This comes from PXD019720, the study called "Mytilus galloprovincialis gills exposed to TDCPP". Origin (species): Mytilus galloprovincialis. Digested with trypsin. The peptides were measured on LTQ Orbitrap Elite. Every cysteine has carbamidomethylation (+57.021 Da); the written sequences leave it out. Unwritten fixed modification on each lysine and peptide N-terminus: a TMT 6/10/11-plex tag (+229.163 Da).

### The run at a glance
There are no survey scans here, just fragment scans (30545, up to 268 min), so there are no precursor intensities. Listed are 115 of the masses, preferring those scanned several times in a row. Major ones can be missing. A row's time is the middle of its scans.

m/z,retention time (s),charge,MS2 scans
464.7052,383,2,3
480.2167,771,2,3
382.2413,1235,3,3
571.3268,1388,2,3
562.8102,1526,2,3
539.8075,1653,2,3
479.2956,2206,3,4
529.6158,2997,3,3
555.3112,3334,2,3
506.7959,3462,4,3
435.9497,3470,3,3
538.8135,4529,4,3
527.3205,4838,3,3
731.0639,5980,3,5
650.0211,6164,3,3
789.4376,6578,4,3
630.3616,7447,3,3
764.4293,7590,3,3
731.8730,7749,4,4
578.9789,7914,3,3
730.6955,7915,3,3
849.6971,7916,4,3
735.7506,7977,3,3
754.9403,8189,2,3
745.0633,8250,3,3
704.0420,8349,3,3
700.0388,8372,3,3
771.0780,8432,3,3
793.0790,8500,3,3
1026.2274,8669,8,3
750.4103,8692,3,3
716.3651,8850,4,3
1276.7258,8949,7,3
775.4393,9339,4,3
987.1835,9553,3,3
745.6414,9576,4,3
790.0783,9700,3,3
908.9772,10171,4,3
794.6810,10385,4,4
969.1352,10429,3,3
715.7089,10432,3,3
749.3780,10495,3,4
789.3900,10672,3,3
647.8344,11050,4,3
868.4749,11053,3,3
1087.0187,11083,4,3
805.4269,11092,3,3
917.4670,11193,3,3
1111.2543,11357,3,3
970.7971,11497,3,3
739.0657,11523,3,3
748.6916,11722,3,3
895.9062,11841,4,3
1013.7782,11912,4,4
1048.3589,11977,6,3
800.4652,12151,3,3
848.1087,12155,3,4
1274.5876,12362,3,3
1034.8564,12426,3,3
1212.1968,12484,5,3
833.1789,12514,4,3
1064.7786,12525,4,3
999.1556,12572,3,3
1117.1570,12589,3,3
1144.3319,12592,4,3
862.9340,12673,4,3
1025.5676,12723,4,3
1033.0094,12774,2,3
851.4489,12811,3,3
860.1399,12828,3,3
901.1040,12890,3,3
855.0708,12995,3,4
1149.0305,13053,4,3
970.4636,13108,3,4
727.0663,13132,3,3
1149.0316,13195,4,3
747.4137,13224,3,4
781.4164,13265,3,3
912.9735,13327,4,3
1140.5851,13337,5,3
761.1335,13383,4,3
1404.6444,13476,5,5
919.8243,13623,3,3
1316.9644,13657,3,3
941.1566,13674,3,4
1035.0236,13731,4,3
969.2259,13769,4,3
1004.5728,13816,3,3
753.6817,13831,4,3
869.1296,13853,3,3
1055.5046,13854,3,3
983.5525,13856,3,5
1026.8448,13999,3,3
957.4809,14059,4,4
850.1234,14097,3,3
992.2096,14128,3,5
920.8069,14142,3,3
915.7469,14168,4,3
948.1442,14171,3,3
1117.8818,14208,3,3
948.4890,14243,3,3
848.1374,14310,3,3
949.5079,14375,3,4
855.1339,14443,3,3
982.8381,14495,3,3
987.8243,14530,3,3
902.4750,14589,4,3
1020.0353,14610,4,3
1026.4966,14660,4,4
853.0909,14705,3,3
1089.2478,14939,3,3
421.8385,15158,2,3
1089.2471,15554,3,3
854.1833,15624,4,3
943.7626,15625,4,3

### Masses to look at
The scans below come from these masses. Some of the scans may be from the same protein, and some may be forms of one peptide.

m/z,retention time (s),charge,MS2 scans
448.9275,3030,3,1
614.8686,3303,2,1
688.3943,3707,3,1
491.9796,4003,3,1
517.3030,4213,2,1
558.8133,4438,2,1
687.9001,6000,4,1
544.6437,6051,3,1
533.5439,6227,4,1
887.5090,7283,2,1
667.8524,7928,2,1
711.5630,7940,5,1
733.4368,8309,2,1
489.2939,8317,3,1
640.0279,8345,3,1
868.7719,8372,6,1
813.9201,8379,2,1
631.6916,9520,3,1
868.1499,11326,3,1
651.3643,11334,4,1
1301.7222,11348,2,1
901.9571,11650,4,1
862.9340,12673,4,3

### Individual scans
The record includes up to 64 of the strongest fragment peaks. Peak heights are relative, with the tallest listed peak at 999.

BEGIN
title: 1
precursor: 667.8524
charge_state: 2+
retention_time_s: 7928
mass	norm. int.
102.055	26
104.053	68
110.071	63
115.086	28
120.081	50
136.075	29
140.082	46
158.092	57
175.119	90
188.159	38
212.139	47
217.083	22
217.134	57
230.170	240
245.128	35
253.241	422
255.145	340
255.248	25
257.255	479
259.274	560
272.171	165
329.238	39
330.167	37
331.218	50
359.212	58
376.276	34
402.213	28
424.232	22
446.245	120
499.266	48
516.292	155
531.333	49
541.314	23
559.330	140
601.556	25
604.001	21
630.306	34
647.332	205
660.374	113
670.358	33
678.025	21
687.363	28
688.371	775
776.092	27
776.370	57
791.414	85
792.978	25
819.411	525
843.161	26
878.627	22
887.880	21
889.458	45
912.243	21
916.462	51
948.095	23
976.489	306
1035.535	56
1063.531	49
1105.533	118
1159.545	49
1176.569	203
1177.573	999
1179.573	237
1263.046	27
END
Match: ESLEMPFPR, 0.99
Protein: NAD(P)H oxidase (H2O2-forming) (MGAL_10B090349, A0A8B6GX76)
Ion assignments: 175.119 y1 | 272.171 y2 | 516.292 y4 | 647.332 y5 | 776.370 y6 | 889.458 y7 | 976.489 y8 | 359.212 b1 | 446.245 b2 | 559.330 b3 | 688.371 b4 | 819.411 b5 | 916.462 b6 | 1063.531 b7 | 158.092 y1-NH3 | 255.145 y2-NH3 | 402.213 y3-NH3 | 499.266 y4-NH3 | 630.306 y5-NH3 | 541.314 b3-H2O | 670.358 b4-H2O | 331.218 a1 | 531.333 a3 | 660.374 a4 | 791.414 a5 | 1035.535 a7 | 217.134 internal PF-CO | 245.128 internal PF | 330.167 internal SLE | 102.055 imm. E | 104.053 imm. M | 120.081 imm. F | 230.170 whole tag

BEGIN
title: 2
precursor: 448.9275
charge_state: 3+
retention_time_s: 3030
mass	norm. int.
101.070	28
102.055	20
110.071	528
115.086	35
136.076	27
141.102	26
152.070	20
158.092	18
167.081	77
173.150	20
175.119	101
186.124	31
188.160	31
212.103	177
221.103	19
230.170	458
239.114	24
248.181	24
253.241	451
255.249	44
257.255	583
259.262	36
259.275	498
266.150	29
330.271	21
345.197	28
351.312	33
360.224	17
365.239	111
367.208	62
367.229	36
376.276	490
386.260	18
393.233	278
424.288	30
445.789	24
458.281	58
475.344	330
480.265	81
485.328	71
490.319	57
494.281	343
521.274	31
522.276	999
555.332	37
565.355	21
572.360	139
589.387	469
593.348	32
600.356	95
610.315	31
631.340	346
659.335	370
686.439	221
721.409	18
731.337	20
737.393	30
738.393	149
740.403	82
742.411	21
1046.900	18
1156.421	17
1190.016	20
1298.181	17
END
Match: YEHPNVK, 0.99
Protein: NAD(P)H oxidase (H2O2-forming) (MGAL_10B090349, A0A8B6GX76)
Ion assignments: 376.276 y1 | 475.344 y2 | 589.387 y3 | 686.439 y4 | 393.233 b1 | 522.276 b2 | 659.335 b3 | 572.360 y3-NH3 | 365.239 a1 | 494.281 a2 | 631.340 a3 | 212.103 internal PN | 102.055 imm. E | 110.071 imm. H | 136.076 imm. Y | 230.170 whole tag

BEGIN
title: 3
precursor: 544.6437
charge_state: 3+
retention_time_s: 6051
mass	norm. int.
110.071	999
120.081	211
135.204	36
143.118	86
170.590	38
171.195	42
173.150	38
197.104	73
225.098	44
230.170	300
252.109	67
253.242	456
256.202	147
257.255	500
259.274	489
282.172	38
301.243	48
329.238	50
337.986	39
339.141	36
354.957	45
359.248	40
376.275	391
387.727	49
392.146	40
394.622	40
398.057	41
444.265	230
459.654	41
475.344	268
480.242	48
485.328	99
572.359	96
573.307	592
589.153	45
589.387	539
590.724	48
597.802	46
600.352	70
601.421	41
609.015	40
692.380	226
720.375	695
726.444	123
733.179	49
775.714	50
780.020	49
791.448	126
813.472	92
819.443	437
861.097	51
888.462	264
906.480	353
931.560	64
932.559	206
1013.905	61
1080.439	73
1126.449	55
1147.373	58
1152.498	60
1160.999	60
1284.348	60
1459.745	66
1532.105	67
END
Match: VDEFVSHNVK, 0.99
Protein: S-(hydroxymethyl)glutathione dehydrogenase (MGAL_10B056466, A0A8B6GYI0)
Ion assignments: 376.275 y1 | 475.344 y2 | 589.387 y3 | 726.444 y4 | 813.472 y5 | 329.238 b1 | 444.265 b2 | 573.307 b3 | 720.375 b4 | 819.443 b5 | 906.480 b6 | 359.248 y1-NH3 | 572.359 y3-NH3 | 888.462 b6-H2O | 301.243 a1 | 692.380 a4 | 791.448 a5 | 197.104 internal SH-CO | 225.098 internal SH | 252.109 internal HN | 339.141 internal SHN | 392.146 internal DEF | 110.071 imm. H | 120.081 imm. F | 230.170 whole tag

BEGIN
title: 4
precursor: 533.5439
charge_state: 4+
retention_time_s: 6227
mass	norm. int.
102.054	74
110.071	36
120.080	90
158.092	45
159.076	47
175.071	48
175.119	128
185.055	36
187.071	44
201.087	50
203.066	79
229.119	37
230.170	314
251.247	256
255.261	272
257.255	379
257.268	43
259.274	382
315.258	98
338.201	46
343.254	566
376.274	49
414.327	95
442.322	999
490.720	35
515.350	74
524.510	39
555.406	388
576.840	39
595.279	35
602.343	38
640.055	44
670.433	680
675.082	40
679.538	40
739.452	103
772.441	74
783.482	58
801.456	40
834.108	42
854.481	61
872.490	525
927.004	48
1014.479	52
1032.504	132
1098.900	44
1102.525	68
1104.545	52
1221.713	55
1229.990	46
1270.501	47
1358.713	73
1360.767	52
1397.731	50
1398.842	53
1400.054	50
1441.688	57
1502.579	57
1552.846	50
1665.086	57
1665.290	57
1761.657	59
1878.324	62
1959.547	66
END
Match: LVLDSDAEEFGGHKR, 0.99
Protein: 1,4-alpha-glucan branching enzyme (MGAL_10B007145, A0A8B6FC58)
Ion assignments: 175.119 y1 | 783.482 y5 | 343.254 b1 | 442.322 b2 | 555.406 b3 | 670.433 b4 | 872.490 b6 | 158.092 y1-NH3 | 515.350 y2-NH3 | 739.452 b5-H2O | 854.481 b6-H2O | 315.258 a1 | 414.327 a2 | 159.076 internal DA-CO | 175.071 internal DS-CO | 185.055 internal DS-H2O | 187.071 internal DA | 201.087 internal AE | 203.066 internal DS | 229.119 internal LD | 102.054 imm. E | 110.071 imm. H | 120.080 imm. F | 230.170 whole tag

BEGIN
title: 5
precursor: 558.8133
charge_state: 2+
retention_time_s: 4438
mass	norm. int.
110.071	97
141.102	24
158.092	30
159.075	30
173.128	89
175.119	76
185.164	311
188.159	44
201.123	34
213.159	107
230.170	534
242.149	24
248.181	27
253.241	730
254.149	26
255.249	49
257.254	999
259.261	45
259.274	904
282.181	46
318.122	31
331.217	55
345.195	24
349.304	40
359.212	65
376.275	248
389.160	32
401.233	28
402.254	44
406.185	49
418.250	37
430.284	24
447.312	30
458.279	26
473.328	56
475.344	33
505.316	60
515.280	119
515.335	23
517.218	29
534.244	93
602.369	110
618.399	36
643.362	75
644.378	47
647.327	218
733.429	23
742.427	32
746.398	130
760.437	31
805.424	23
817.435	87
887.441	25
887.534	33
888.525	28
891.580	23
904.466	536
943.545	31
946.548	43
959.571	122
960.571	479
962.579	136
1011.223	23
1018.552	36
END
Match: none found

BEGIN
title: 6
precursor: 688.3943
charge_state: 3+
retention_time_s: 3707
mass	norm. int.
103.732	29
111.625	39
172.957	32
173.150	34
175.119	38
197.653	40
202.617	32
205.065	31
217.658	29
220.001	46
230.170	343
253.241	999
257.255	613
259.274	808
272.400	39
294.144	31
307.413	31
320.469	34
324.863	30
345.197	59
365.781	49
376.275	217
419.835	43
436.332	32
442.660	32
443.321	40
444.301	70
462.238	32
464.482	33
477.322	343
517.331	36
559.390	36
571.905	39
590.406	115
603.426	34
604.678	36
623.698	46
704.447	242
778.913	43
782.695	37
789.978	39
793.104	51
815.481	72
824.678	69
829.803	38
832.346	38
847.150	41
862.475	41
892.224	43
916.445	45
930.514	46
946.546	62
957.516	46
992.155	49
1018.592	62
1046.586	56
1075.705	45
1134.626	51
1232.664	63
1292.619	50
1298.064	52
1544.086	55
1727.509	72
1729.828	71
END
Match: DKTNEANQNITK, 0.98
Protein: Uncharacterized protein (MGAL_10B092227A, A0A8B6E549)
Ion assignments: 376.275 y1 | 477.322 y2 | 590.406 y3 | 704.447 y4 | 946.546 y6 | 345.197 b1 | 1046.586 b5 | 815.481 y5-NH3 | 1018.592 a5 | 230.170 whole tag

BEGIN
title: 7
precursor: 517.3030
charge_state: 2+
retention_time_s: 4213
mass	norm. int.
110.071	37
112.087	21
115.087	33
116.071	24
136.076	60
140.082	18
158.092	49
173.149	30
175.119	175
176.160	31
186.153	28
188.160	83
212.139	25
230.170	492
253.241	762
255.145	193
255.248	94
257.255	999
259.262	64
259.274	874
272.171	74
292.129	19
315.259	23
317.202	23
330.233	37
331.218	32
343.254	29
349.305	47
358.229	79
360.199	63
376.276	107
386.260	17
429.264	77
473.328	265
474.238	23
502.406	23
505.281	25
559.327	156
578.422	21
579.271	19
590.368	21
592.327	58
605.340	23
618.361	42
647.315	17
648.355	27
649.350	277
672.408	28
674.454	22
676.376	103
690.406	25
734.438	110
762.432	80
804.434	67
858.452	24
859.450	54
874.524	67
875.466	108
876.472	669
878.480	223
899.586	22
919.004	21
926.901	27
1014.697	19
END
Match: QAYGLPR, 0.99
Protein: NAD(P)H oxidase (H2O2-forming) (MGAL_10B090349, A0A8B6GX76)
Ion assignments: 175.119 y1 | 272.171 y2 | 605.340 y5 | 676.376 y6 | 358.229 b1 | 429.264 b2 | 592.327 b3 | 649.350 b4 | 762.432 b5 | 158.092 y1-NH3 | 255.145 y2-NH3 | 330.233 a1 | 734.438 a5 | 112.087 imm. R-NH3 | 136.076 imm. Y | 230.170 whole tag

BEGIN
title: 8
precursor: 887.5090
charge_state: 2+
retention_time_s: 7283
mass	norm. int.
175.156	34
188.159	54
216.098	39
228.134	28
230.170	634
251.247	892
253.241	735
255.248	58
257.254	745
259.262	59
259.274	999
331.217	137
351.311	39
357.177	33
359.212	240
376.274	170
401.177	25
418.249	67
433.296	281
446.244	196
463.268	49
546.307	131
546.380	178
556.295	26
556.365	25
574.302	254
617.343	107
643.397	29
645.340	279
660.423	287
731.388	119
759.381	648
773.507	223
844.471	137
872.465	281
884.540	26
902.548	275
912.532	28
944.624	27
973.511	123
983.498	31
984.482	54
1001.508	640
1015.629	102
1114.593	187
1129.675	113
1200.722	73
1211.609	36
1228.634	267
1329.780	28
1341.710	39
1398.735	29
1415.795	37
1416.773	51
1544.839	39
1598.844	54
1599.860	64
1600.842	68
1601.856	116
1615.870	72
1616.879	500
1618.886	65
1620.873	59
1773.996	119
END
Match: ESQANIEINLGK, 0.99
Protein: Uncharacterized protein (MGAL_10B029100, A0A8B6DM52)
Ion assignments: 376.274 y1 | 433.296 y2 | 546.380 y3 | 660.423 y4 | 773.507 y5 | 902.548 y6 | 1015.629 y7 | 1129.675 y8 | 1200.722 y9 | 1415.795 y11 | 359.212 b1 | 446.244 b2 | 574.302 b3 | 645.340 b4 | 759.381 b5 | 872.465 b6 | 1001.508 b7 | 1114.593 b8 | 1228.634 b9 | 1341.710 b10 | 1398.735 b11 | 643.397 y4-NH3 | 884.540 y6-H2O | 556.295 b3-H2O | 983.498 b7-H2O | 984.482 b7-NH3 | 1211.609 b9-NH3 | 331.217 a1 | 418.249 a2 | 546.307 a3 | 617.343 a4 | 731.388 a5 | 844.471 a6 | 973.511 a7 | 1773.996 precursor | 216.098 internal SQ | 228.134 internal NI | 357.177 internal NIE | 401.177 internal SQAN | 230.170 whole tag

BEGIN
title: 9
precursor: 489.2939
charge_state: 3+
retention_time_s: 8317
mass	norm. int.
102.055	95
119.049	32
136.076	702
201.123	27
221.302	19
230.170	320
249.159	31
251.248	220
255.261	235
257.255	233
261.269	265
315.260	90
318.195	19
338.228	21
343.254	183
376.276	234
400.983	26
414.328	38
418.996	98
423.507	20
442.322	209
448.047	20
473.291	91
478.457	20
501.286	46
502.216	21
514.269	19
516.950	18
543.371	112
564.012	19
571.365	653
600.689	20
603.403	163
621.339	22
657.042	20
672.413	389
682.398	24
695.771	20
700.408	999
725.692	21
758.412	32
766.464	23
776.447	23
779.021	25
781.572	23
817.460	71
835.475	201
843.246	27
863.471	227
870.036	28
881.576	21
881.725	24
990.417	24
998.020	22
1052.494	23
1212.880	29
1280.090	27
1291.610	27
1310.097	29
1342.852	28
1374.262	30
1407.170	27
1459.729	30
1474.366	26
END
Match: LVEEYLNK, 0.99
Protein: S-(hydroxymethyl)glutathione dehydrogenase (MGAL_10B056466, A0A8B6GYI0)
Ion assignments: 376.276 y1 | 603.403 y3 | 766.464 y4 | 343.254 b1 | 442.322 b2 | 571.365 b3 | 700.408 b4 | 863.471 b5 | 473.291 y2-NH3 | 682.398 b4-H2O | 315.260 a1 | 414.328 a2 | 543.371 a3 | 672.413 a4 | 835.475 a5 | 102.055 imm. E | 136.076 imm. Y | 230.170 whole tag

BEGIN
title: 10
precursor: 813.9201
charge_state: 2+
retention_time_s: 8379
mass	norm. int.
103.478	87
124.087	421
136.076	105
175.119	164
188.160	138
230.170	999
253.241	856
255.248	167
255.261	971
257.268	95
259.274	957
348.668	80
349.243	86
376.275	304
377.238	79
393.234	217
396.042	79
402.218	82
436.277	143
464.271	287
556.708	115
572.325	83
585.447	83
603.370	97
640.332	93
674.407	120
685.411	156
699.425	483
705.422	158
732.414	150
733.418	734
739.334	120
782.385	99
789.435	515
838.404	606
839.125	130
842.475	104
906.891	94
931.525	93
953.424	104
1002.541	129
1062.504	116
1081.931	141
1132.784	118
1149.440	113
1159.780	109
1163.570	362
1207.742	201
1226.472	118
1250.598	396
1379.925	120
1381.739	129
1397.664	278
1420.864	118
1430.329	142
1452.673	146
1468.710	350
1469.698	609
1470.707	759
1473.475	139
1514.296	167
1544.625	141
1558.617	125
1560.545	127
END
Match: FSPLDVNTYEGR, 0.99
Protein: Hydrocephalus-inducing protein (MGAL_10B001157, A0A8B6GDL3)
Ion assignments: 175.119 y1 | 739.334 y6 | 838.404 y7 | 953.424 y8 | 1163.570 y10 | 1250.598 y11 | 377.238 b1 | 464.271 b2 | 674.407 b4 | 789.435 b5 | 1002.541 b7 | 349.243 a1 | 436.277 a2 | 640.332 internal PLDVNT | 136.076 imm. Y | 230.170 whole tag

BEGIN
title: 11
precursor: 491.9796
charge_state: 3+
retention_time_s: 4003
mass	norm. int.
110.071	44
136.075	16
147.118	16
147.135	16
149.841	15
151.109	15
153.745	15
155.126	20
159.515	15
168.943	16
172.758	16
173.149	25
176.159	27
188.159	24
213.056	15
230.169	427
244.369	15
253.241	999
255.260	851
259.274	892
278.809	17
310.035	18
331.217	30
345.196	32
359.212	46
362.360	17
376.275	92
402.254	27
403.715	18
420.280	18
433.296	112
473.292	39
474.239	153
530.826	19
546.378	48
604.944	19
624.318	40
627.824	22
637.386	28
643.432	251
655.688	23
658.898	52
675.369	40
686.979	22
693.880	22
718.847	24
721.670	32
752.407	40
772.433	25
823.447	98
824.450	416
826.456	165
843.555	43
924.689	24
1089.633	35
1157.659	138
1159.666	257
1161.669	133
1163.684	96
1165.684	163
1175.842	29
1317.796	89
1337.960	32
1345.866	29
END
Match: EDKPLGK, 0.90
Protein: Radial spoke head 1 homolog (MGAL_10B001811, A0A8B6D4J4)
Ion assignments: 376.275 y1 | 433.296 y2 | 546.378 y3 | 643.432 y4 | 359.212 b1 | 474.239 b2 | 331.217 a1 | 230.169 whole tag

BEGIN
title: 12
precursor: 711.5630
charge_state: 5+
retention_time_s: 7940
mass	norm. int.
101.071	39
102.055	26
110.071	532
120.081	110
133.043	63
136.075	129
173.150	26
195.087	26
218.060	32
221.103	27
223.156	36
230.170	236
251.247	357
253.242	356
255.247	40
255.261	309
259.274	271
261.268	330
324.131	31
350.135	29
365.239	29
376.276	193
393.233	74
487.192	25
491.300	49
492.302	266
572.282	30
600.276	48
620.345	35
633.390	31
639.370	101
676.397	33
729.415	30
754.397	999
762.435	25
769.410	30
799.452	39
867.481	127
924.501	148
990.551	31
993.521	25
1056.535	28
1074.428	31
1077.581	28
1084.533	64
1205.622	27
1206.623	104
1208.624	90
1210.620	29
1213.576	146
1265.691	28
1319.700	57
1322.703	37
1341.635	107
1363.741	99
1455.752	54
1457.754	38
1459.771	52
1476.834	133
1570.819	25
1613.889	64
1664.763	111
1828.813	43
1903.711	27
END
Match: YVFDIGCEQHGEYIHIEQEKEDK, 0.99
Protein: Radial spoke head 1 homolog (MGAL_10B001811, A0A8B6D4J4)
Ion assignments: 376.276 y1 | 491.300 y2 | 620.345 y3 | 1363.741 y7 | 1476.834 y8 | 1613.889 y9 | 393.233 b1 | 492.302 b2 | 639.370 b3 | 754.397 b4 | 867.481 b5 | 924.501 b6 | 1084.533 b7 | 1213.576 b8 | 1341.635 b9 | 1664.763 b12 | 365.239 a1 | 1056.535 a7 | 195.087 internal HG | 218.060 internal GC | 324.131 internal HGE | 350.135 internal GEY | 487.192 internal HGEY | 101.071 imm. Q | 102.055 imm. E | 110.071 imm. H | 120.081 imm. F | 133.043 imm. C(cam) | 136.075 imm. Y | 230.170 whole tag

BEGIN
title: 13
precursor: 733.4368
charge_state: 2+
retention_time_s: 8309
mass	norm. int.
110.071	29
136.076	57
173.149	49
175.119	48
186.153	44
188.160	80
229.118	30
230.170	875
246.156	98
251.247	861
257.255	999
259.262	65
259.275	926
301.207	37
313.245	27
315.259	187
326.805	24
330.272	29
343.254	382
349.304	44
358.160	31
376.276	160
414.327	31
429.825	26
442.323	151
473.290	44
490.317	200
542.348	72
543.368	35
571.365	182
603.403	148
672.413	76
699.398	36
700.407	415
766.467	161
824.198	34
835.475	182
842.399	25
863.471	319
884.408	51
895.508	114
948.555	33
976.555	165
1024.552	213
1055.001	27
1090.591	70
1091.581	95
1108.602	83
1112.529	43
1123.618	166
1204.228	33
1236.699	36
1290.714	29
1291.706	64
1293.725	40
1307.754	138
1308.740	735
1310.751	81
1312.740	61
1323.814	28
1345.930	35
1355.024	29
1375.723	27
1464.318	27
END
The same neutral mass as scan 9, in a different charge state and at about the same time. Shared peaks include scan 9's b1, b2, b3, b4, b5, y1, y3 and y4.
Match: LVEEYLNK, 0.99
Protein: S-(hydroxymethyl)glutathione dehydrogenase (MGAL_10B056466, A0A8B6GYI0)
Ion assignments: 376.276 y1 | 490.317 y2 | 603.403 y3 | 766.467 y4 | 895.508 y5 | 1024.552 y6 | 1123.618 y7 | 343.254 b1 | 442.323 b2 | 571.365 b3 | 700.407 b4 | 863.471 b5 | 976.555 b6 | 1090.591 b7 | 473.290 y2-NH3 | 315.259 a1 | 414.327 a2 | 543.368 a3 | 672.413 a4 | 835.475 a5 | 948.555 a6 | 358.160 internal VEE | 136.076 imm. Y | 230.170 whole tag

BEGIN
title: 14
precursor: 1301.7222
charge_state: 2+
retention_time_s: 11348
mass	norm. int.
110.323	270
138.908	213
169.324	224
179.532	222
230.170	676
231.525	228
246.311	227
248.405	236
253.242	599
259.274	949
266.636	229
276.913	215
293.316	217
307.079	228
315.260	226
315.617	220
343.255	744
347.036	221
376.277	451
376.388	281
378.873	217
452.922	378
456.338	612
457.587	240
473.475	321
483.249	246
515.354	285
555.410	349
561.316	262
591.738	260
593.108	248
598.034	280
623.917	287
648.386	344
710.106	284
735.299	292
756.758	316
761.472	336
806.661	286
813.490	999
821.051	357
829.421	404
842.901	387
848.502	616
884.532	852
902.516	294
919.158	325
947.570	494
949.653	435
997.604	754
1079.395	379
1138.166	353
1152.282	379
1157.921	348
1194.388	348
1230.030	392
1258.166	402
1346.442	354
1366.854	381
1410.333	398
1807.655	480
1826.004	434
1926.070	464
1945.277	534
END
Match: LLVEEAINEDNSVVSLSQGK, 0.99
Protein: Uncharacterized protein (MGAL_10B022156, A0A8B6FD77)
Ion assignments: 376.277 y1 | 648.386 y4 | 761.472 y5 | 848.502 y6 | 947.570 y7 | 343.255 b1 | 456.338 b2 | 555.410 b3 | 813.490 b5 | 884.532 b6 | 997.604 b7 | 315.260 a1 | 230.170 whole tag

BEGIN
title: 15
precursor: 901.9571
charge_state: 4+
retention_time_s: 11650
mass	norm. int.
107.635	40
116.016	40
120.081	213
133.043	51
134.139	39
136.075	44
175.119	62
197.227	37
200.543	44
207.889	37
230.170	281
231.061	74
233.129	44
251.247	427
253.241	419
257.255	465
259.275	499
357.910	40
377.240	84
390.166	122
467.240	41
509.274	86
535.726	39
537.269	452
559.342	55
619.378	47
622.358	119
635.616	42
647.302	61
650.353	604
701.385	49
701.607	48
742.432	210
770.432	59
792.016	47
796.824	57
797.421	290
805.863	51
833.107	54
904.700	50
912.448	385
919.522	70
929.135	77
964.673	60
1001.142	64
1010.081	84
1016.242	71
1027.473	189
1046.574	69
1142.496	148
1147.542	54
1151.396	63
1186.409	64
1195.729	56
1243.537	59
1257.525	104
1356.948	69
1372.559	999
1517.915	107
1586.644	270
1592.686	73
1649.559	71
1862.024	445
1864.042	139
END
Match: FCLFDDDDDVDPYEILKQEEQKR, 0.99
Protein: Plasminogen activator inhibitor 1 RNA-binding protein (MGAL_10B089879, A0A8B6ER32)
Ion assignments: 175.119 y1 | 1046.574 y6 | 1010.081 y12^2 | 377.240 b1 | 537.269 b2 | 650.353 b3 | 797.421 b4 | 912.448 b5 | 1027.473 b6 | 1142.496 b7 | 1257.525 b8 | 1372.559 b9 | 1586.644 b11 | 509.274 a2 | 622.358 a3 | 231.061 internal DD | 390.166 internal PYE | 120.081 imm. F | 133.043 imm. C(cam) | 136.075 imm. Y | 230.170 whole tag

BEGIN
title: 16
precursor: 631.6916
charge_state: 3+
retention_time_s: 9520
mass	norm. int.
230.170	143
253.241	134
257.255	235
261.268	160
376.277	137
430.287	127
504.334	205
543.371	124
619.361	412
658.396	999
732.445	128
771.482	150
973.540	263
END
Match: SLLDLSDTSIDQK, 0.99
Protein: NAD(P)H oxidase (H2O2-forming) (MGAL_10B090349, A0A8B6GX76)
Ion assignments: 376.277 y1 | 504.334 y2 | 619.361 y3 | 732.445 y4 | 430.287 b2 | 543.371 b3 | 658.396 b4 | 771.482 b5 | 973.540 b7 | 230.170 whole tag

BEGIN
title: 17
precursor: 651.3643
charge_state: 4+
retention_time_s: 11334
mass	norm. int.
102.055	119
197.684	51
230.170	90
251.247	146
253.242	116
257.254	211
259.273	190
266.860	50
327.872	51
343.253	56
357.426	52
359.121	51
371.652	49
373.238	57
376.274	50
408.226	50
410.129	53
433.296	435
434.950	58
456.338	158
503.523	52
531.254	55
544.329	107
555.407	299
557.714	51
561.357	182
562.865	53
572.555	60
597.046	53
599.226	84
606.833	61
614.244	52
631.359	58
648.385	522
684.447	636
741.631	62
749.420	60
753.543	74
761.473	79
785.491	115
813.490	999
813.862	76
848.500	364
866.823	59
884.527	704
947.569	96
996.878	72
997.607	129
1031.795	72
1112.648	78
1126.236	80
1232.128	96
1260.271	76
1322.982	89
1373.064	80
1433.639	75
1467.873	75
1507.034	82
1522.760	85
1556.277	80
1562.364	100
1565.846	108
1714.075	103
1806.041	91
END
Same neutral mass as scan 14, in a different charge state and at about the same time. Shared peaks include that scan's b5, b6, b7, y1, y4, y5, y6 and y7.
Match: LLVEEAINEDNSVVSLSQGK, 0.99
Protein: Uncharacterized protein (MGAL_10B022156, A0A8B6FD77)
Ion assignments: 376.274 y1 | 433.296 y2 | 561.357 y3 | 648.385 y4 | 761.473 y5 | 848.500 y6 | 947.569 y7 | 343.253 b1 | 456.338 b2 | 555.407 b3 | 684.447 b4 | 813.490 b5 | 884.527 b6 | 997.607 b7 | 544.329 y3-NH3 | 631.359 y4-NH3 | 785.491 a5 | 359.121 internal NED | 102.055 imm. E | 230.170 whole tag

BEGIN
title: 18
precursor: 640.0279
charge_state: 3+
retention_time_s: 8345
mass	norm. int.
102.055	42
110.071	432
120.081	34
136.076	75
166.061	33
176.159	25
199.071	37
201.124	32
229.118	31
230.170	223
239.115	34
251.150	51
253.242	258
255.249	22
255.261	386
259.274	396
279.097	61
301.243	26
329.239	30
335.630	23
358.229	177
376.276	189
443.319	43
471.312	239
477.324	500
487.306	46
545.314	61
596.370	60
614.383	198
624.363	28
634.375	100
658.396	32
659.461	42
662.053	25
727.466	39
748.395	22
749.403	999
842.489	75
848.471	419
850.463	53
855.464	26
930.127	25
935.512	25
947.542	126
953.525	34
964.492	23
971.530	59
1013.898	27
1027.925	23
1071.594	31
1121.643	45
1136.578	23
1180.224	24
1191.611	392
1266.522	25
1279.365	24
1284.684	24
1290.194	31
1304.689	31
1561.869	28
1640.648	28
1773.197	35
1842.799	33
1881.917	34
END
Match: QIYDVVEDLHTK, 0.99
Protein: EF-hand domain-containing protein (MGAL_10B051891, A0A8B6DN95)
Ion assignments: 376.276 y1 | 477.324 y2 | 614.383 y3 | 727.466 y4 | 842.489 y5 | 971.530 y6 | 358.229 b1 | 471.312 b2 | 634.375 b3 | 749.403 b4 | 848.471 b5 | 947.542 b6 | 1191.611 b8 | 1304.689 b9 | 596.370 y3-H2O | 953.525 y6-H2O | 443.319 a2 | 201.124 internal VE-CO | 229.118 internal VE | 239.115 internal HT | 251.150 internal LH | 279.097 internal YD | 102.055 imm. E | 110.071 imm. H | 136.076 imm. Y | 230.170 whole tag

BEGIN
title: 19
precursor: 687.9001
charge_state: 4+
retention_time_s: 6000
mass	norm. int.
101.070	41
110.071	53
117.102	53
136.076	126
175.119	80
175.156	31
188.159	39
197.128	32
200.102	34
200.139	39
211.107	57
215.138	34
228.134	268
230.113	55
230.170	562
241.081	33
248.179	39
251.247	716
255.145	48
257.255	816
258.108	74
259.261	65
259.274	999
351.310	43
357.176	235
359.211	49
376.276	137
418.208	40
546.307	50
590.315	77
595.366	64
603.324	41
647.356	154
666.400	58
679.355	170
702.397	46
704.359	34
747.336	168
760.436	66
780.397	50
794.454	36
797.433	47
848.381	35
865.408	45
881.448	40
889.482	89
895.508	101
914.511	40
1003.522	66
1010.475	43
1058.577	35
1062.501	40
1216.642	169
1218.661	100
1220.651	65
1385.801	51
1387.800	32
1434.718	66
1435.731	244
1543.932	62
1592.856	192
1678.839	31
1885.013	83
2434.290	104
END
Match: EESGDTKPVEASDVLKK, 0.90
Protein: EF-hand domain-containing protein (MGAL_10B051891, A0A8B6DN95)
Ion assignments: 376.276 y1 | 1543.932 y10 | 359.211 b1 | 747.336 b5 | 848.381 b6 | 603.324 b7^2 | 230.170 whole tag

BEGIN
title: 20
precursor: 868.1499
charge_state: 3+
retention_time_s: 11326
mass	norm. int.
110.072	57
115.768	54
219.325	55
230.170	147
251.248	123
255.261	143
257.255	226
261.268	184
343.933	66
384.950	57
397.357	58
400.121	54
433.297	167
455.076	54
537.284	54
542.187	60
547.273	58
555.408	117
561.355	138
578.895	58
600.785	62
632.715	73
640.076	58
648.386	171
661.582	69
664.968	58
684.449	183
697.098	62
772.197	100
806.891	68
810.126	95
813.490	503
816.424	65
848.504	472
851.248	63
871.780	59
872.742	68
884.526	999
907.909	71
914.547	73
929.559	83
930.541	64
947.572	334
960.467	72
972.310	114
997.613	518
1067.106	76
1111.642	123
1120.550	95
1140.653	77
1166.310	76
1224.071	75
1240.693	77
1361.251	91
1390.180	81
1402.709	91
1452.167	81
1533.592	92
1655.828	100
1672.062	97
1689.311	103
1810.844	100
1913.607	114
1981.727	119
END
Same neutral mass as scan 17, at another charge and at about the same time. Shared peaks include that scan's b5, b6, b7, y2, y3, y4, y6 and y7.
Match: LLVEEAINEDNSVVSLSQGK, 0.99
Protein: Uncharacterized protein (MGAL_10B022156, A0A8B6FD77)
Ion assignments: 433.297 y2 | 561.355 y3 | 648.386 y4 | 848.504 y6 | 947.572 y7 | 555.408 b3 | 684.449 b4 | 813.490 b5 | 884.526 b6 | 997.613 b7 | 1240.693 b9 | 929.559 y7-H2O | 930.541 y7-NH3 | 230.170 whole tag

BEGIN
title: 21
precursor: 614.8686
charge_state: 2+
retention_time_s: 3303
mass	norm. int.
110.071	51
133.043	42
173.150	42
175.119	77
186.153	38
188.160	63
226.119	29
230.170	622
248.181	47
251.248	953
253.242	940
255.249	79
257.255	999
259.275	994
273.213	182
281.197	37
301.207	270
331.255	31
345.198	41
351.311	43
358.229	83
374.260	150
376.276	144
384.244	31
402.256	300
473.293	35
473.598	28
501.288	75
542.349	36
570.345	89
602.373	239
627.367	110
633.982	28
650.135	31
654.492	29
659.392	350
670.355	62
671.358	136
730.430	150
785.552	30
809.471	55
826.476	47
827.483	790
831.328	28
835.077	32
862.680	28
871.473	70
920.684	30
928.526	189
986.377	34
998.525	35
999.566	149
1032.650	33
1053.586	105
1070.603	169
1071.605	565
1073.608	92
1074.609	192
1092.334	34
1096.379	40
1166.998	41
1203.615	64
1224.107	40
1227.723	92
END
Match: ATPAGPEK, 0.99
Protein: Hydrocephalus-inducing protein (MGAL_10B001157, A0A8B6GDL3)
Ion assignments: 376.276 y1 | 602.373 y3 | 659.392 y4 | 730.430 y5 | 827.483 y6 | 928.526 y7 | 301.207 b1 | 402.256 b2 | 570.345 b4 | 627.367 b5 | 809.471 y6-H2O | 384.244 b2-H2O | 273.213 a1 | 374.260 a2 | 542.349 a4 | 226.119 internal PAG | 230.170 whole tag

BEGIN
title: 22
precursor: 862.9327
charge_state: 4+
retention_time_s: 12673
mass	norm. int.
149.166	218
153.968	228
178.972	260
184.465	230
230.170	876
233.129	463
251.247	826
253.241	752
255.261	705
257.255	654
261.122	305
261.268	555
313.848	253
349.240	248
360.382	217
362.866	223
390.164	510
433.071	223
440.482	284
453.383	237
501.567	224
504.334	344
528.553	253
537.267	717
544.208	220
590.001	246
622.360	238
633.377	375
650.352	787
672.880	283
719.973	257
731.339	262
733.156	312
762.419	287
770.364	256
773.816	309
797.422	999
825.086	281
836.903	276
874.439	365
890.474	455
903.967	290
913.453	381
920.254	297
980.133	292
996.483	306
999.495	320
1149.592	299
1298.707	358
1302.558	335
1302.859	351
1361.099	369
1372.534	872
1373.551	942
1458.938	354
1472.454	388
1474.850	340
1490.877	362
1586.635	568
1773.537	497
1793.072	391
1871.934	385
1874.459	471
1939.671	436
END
Relative to scan 15, the neutral mass is about 156.10 Da lighter. Shared peaks include scan 15's b2, b3, b4 and b11. Shifted by that mass: that scan's y6 to 890.474 (y5 here).
Match: FCLFDDDDDVDPYEILKQEEQK, 0.90
Protein: Plasminogen activator inhibitor 1 RNA-binding protein (MGAL_10B089879, A0A8B6ER32)
Ion assignments: 504.334 y2 | 633.377 y3 | 762.419 y4 | 890.474 y5 | 537.267 b2 | 650.352 b3 | 797.422 b4 | 1586.635 b11 | 349.240 a1 | 622.360 a3 | 390.164 internal PYE | 230.170 whole tag

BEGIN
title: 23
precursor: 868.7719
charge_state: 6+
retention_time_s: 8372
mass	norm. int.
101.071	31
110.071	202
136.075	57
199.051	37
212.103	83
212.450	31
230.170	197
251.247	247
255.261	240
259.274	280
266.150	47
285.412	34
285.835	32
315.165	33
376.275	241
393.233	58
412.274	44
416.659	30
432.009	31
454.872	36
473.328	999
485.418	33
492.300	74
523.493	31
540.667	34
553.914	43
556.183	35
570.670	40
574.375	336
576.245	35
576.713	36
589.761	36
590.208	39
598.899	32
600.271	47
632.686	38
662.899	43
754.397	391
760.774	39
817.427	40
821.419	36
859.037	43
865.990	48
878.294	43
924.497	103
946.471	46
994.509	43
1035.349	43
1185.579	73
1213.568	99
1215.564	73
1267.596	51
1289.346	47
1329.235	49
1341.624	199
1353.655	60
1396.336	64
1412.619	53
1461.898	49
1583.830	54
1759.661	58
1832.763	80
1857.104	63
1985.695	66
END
Against scan 12, the neutral mass is about 1653.81 Da heavier. The peaks in common include scan 12's b1, b2, b4, b6, b8, b9 and y1.
Match: YVFDIGCEQHGEYIHIEQEKEDKAADDEEASPNVTPK, 0.90
Protein: Radial spoke head 1 homolog (MGAL_10B001811, A0A8B6D4J4)
Ion assignments: 376.275 y1 | 473.328 y2 | 574.375 y3 | 393.233 b1 | 492.300 b2 | 754.397 b4 | 924.497 b6 | 1213.568 b8 | 1341.624 b9 | 1215.564 b18-H2O^2 | 1185.579 a8 | 212.103 internal PN | 315.165 internal NVT | 101.071 imm. Q | 110.071 imm. H | 136.075 imm. Y | 230.170 whole tag

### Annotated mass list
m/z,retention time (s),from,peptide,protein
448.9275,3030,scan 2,YEHPNVK,NAD(P)H oxidase (H2O2-forming) (A0A8B6GX76)
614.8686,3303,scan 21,ATPAGPEK,Hydrocephalus-inducing protein (A0A8B6GDL3)
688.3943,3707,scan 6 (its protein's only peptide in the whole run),DKTNEANQNITK,Uncharacterized protein (A0A8B6E549) (rests on one peptide)
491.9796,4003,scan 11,EDKPLGK,Radial spoke head 1 homolog (A0A8B6D4J4)
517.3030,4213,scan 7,QAYGLPR,NAD(P)H oxidase (H2O2-forming) (A0A8B6GX76)
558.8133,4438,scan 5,unlabelled,-
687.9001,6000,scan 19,EESGDTKPVEASDVLKK,EF-hand domain-containing protein (A0A8B6DN95)
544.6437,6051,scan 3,VDEFVSHNVK,S-(hydroxymethyl)glutathione dehydrogenase (A0A8B6GYI0)
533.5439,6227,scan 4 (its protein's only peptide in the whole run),LVLDSDAEEFGGHKR,"1,4-alpha-glucan branching enzyme (A0A8B6FC58) (rests on one peptide)"
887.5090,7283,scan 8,ESQANIEINLGK,Uncharacterized protein (A0A8B6DM52)
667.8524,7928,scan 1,ESLEMPFPR,NAD(P)H oxidase (H2O2-forming) (A0A8B6GX76)
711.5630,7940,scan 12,YVFDIGCEQHGEYIHIEQEKEDK,Radial spoke head 1 homolog (A0A8B6D4J4)
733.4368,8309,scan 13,LVEEYLNK,S-(hydroxymethyl)glutathione dehydrogenase (A0A8B6GYI0)
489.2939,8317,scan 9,LVEEYLNK,S-(hydroxymethyl)glutathione dehydrogenase (A0A8B6GYI0)
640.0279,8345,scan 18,QIYDVVEDLHTK,EF-hand domain-containing protein (A0A8B6DN95)
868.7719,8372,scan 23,YVFDIGCEQHGEYIHIEQEKEDKAADDEEASPNVTPK,Radial spoke head 1 homolog (A0A8B6D4J4)
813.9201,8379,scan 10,FSPLDVNTYEGR,Hydrocephalus-inducing protein (A0A8B6GDL3)
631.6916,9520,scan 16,SLLDLSDTSIDQK,NAD(P)H oxidase (H2O2-forming) (A0A8B6GX76)
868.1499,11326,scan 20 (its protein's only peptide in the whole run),LLVEEAINEDNSVVSLSQGK,Uncharacterized protein (A0A8B6FD77) (rests on one peptide)
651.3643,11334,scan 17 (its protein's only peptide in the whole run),LLVEEAINEDNSVVSLSQGK,Uncharacterized protein (A0A8B6FD77) (rests on one peptide)
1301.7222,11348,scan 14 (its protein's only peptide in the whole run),LLVEEAINEDNSVVSLSQGK,Uncharacterized protein (A0A8B6FD77) (rests on one peptide)
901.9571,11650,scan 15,FCLFDDDDDVDPYEILKQEEQKR,Plasminogen activator inhibitor 1 RNA-binding protein (A0A8B6ER32)
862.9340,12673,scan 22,FCLFDDDDDVDPYEILKQEEQK,Plasminogen activator inhibitor 1 RNA-binding protein (A0A8B6ER32)

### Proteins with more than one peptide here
- Scans 1, 2, 7 and 16: 4 peptides of NAD(P)H oxidase (H2O2-forming) (MGAL_10B090349, A0A8B6GX76). These scans cover residues 135-143, 469-475, 935-947 and 1526-1532 of its 1571 residues.
- Scans 3, 9 and 13: 2 peptides of S-(hydroxymethyl)glutathione dehydrogenase (MGAL_10B056466, A0A8B6GYI0). These scans cover residues 340-347 and 351-360 of its 384 residues.
- Scans 10 and 21: 2 peptides of Hydrocephalus-inducing protein (MGAL_10B001157, A0A8B6GDL3). These scans cover residues 1088-1099 and 2104-2111 of its 2305 residues.
- Scans 11, 12 and 23: 3 peptides of Radial spoke head 1 homolog (MGAL_10B001811, A0A8B6D4J4). These scans cover residues 165-171 and 174-210 of its 307 residues.
- Scans 15 and 22: 2 peptides of Plasminogen activator inhibitor 1 RNA-binding protein (MGAL_10B089879, A0A8B6ER32). These scans cover residues 13-35 of its 232 residues.
- Scans 18 and 19: 2 peptides of EF-hand domain-containing protein (MGAL_10B051891, A0A8B6DN95). These scans cover residues 78-89 and 143-159 of its 326 residues.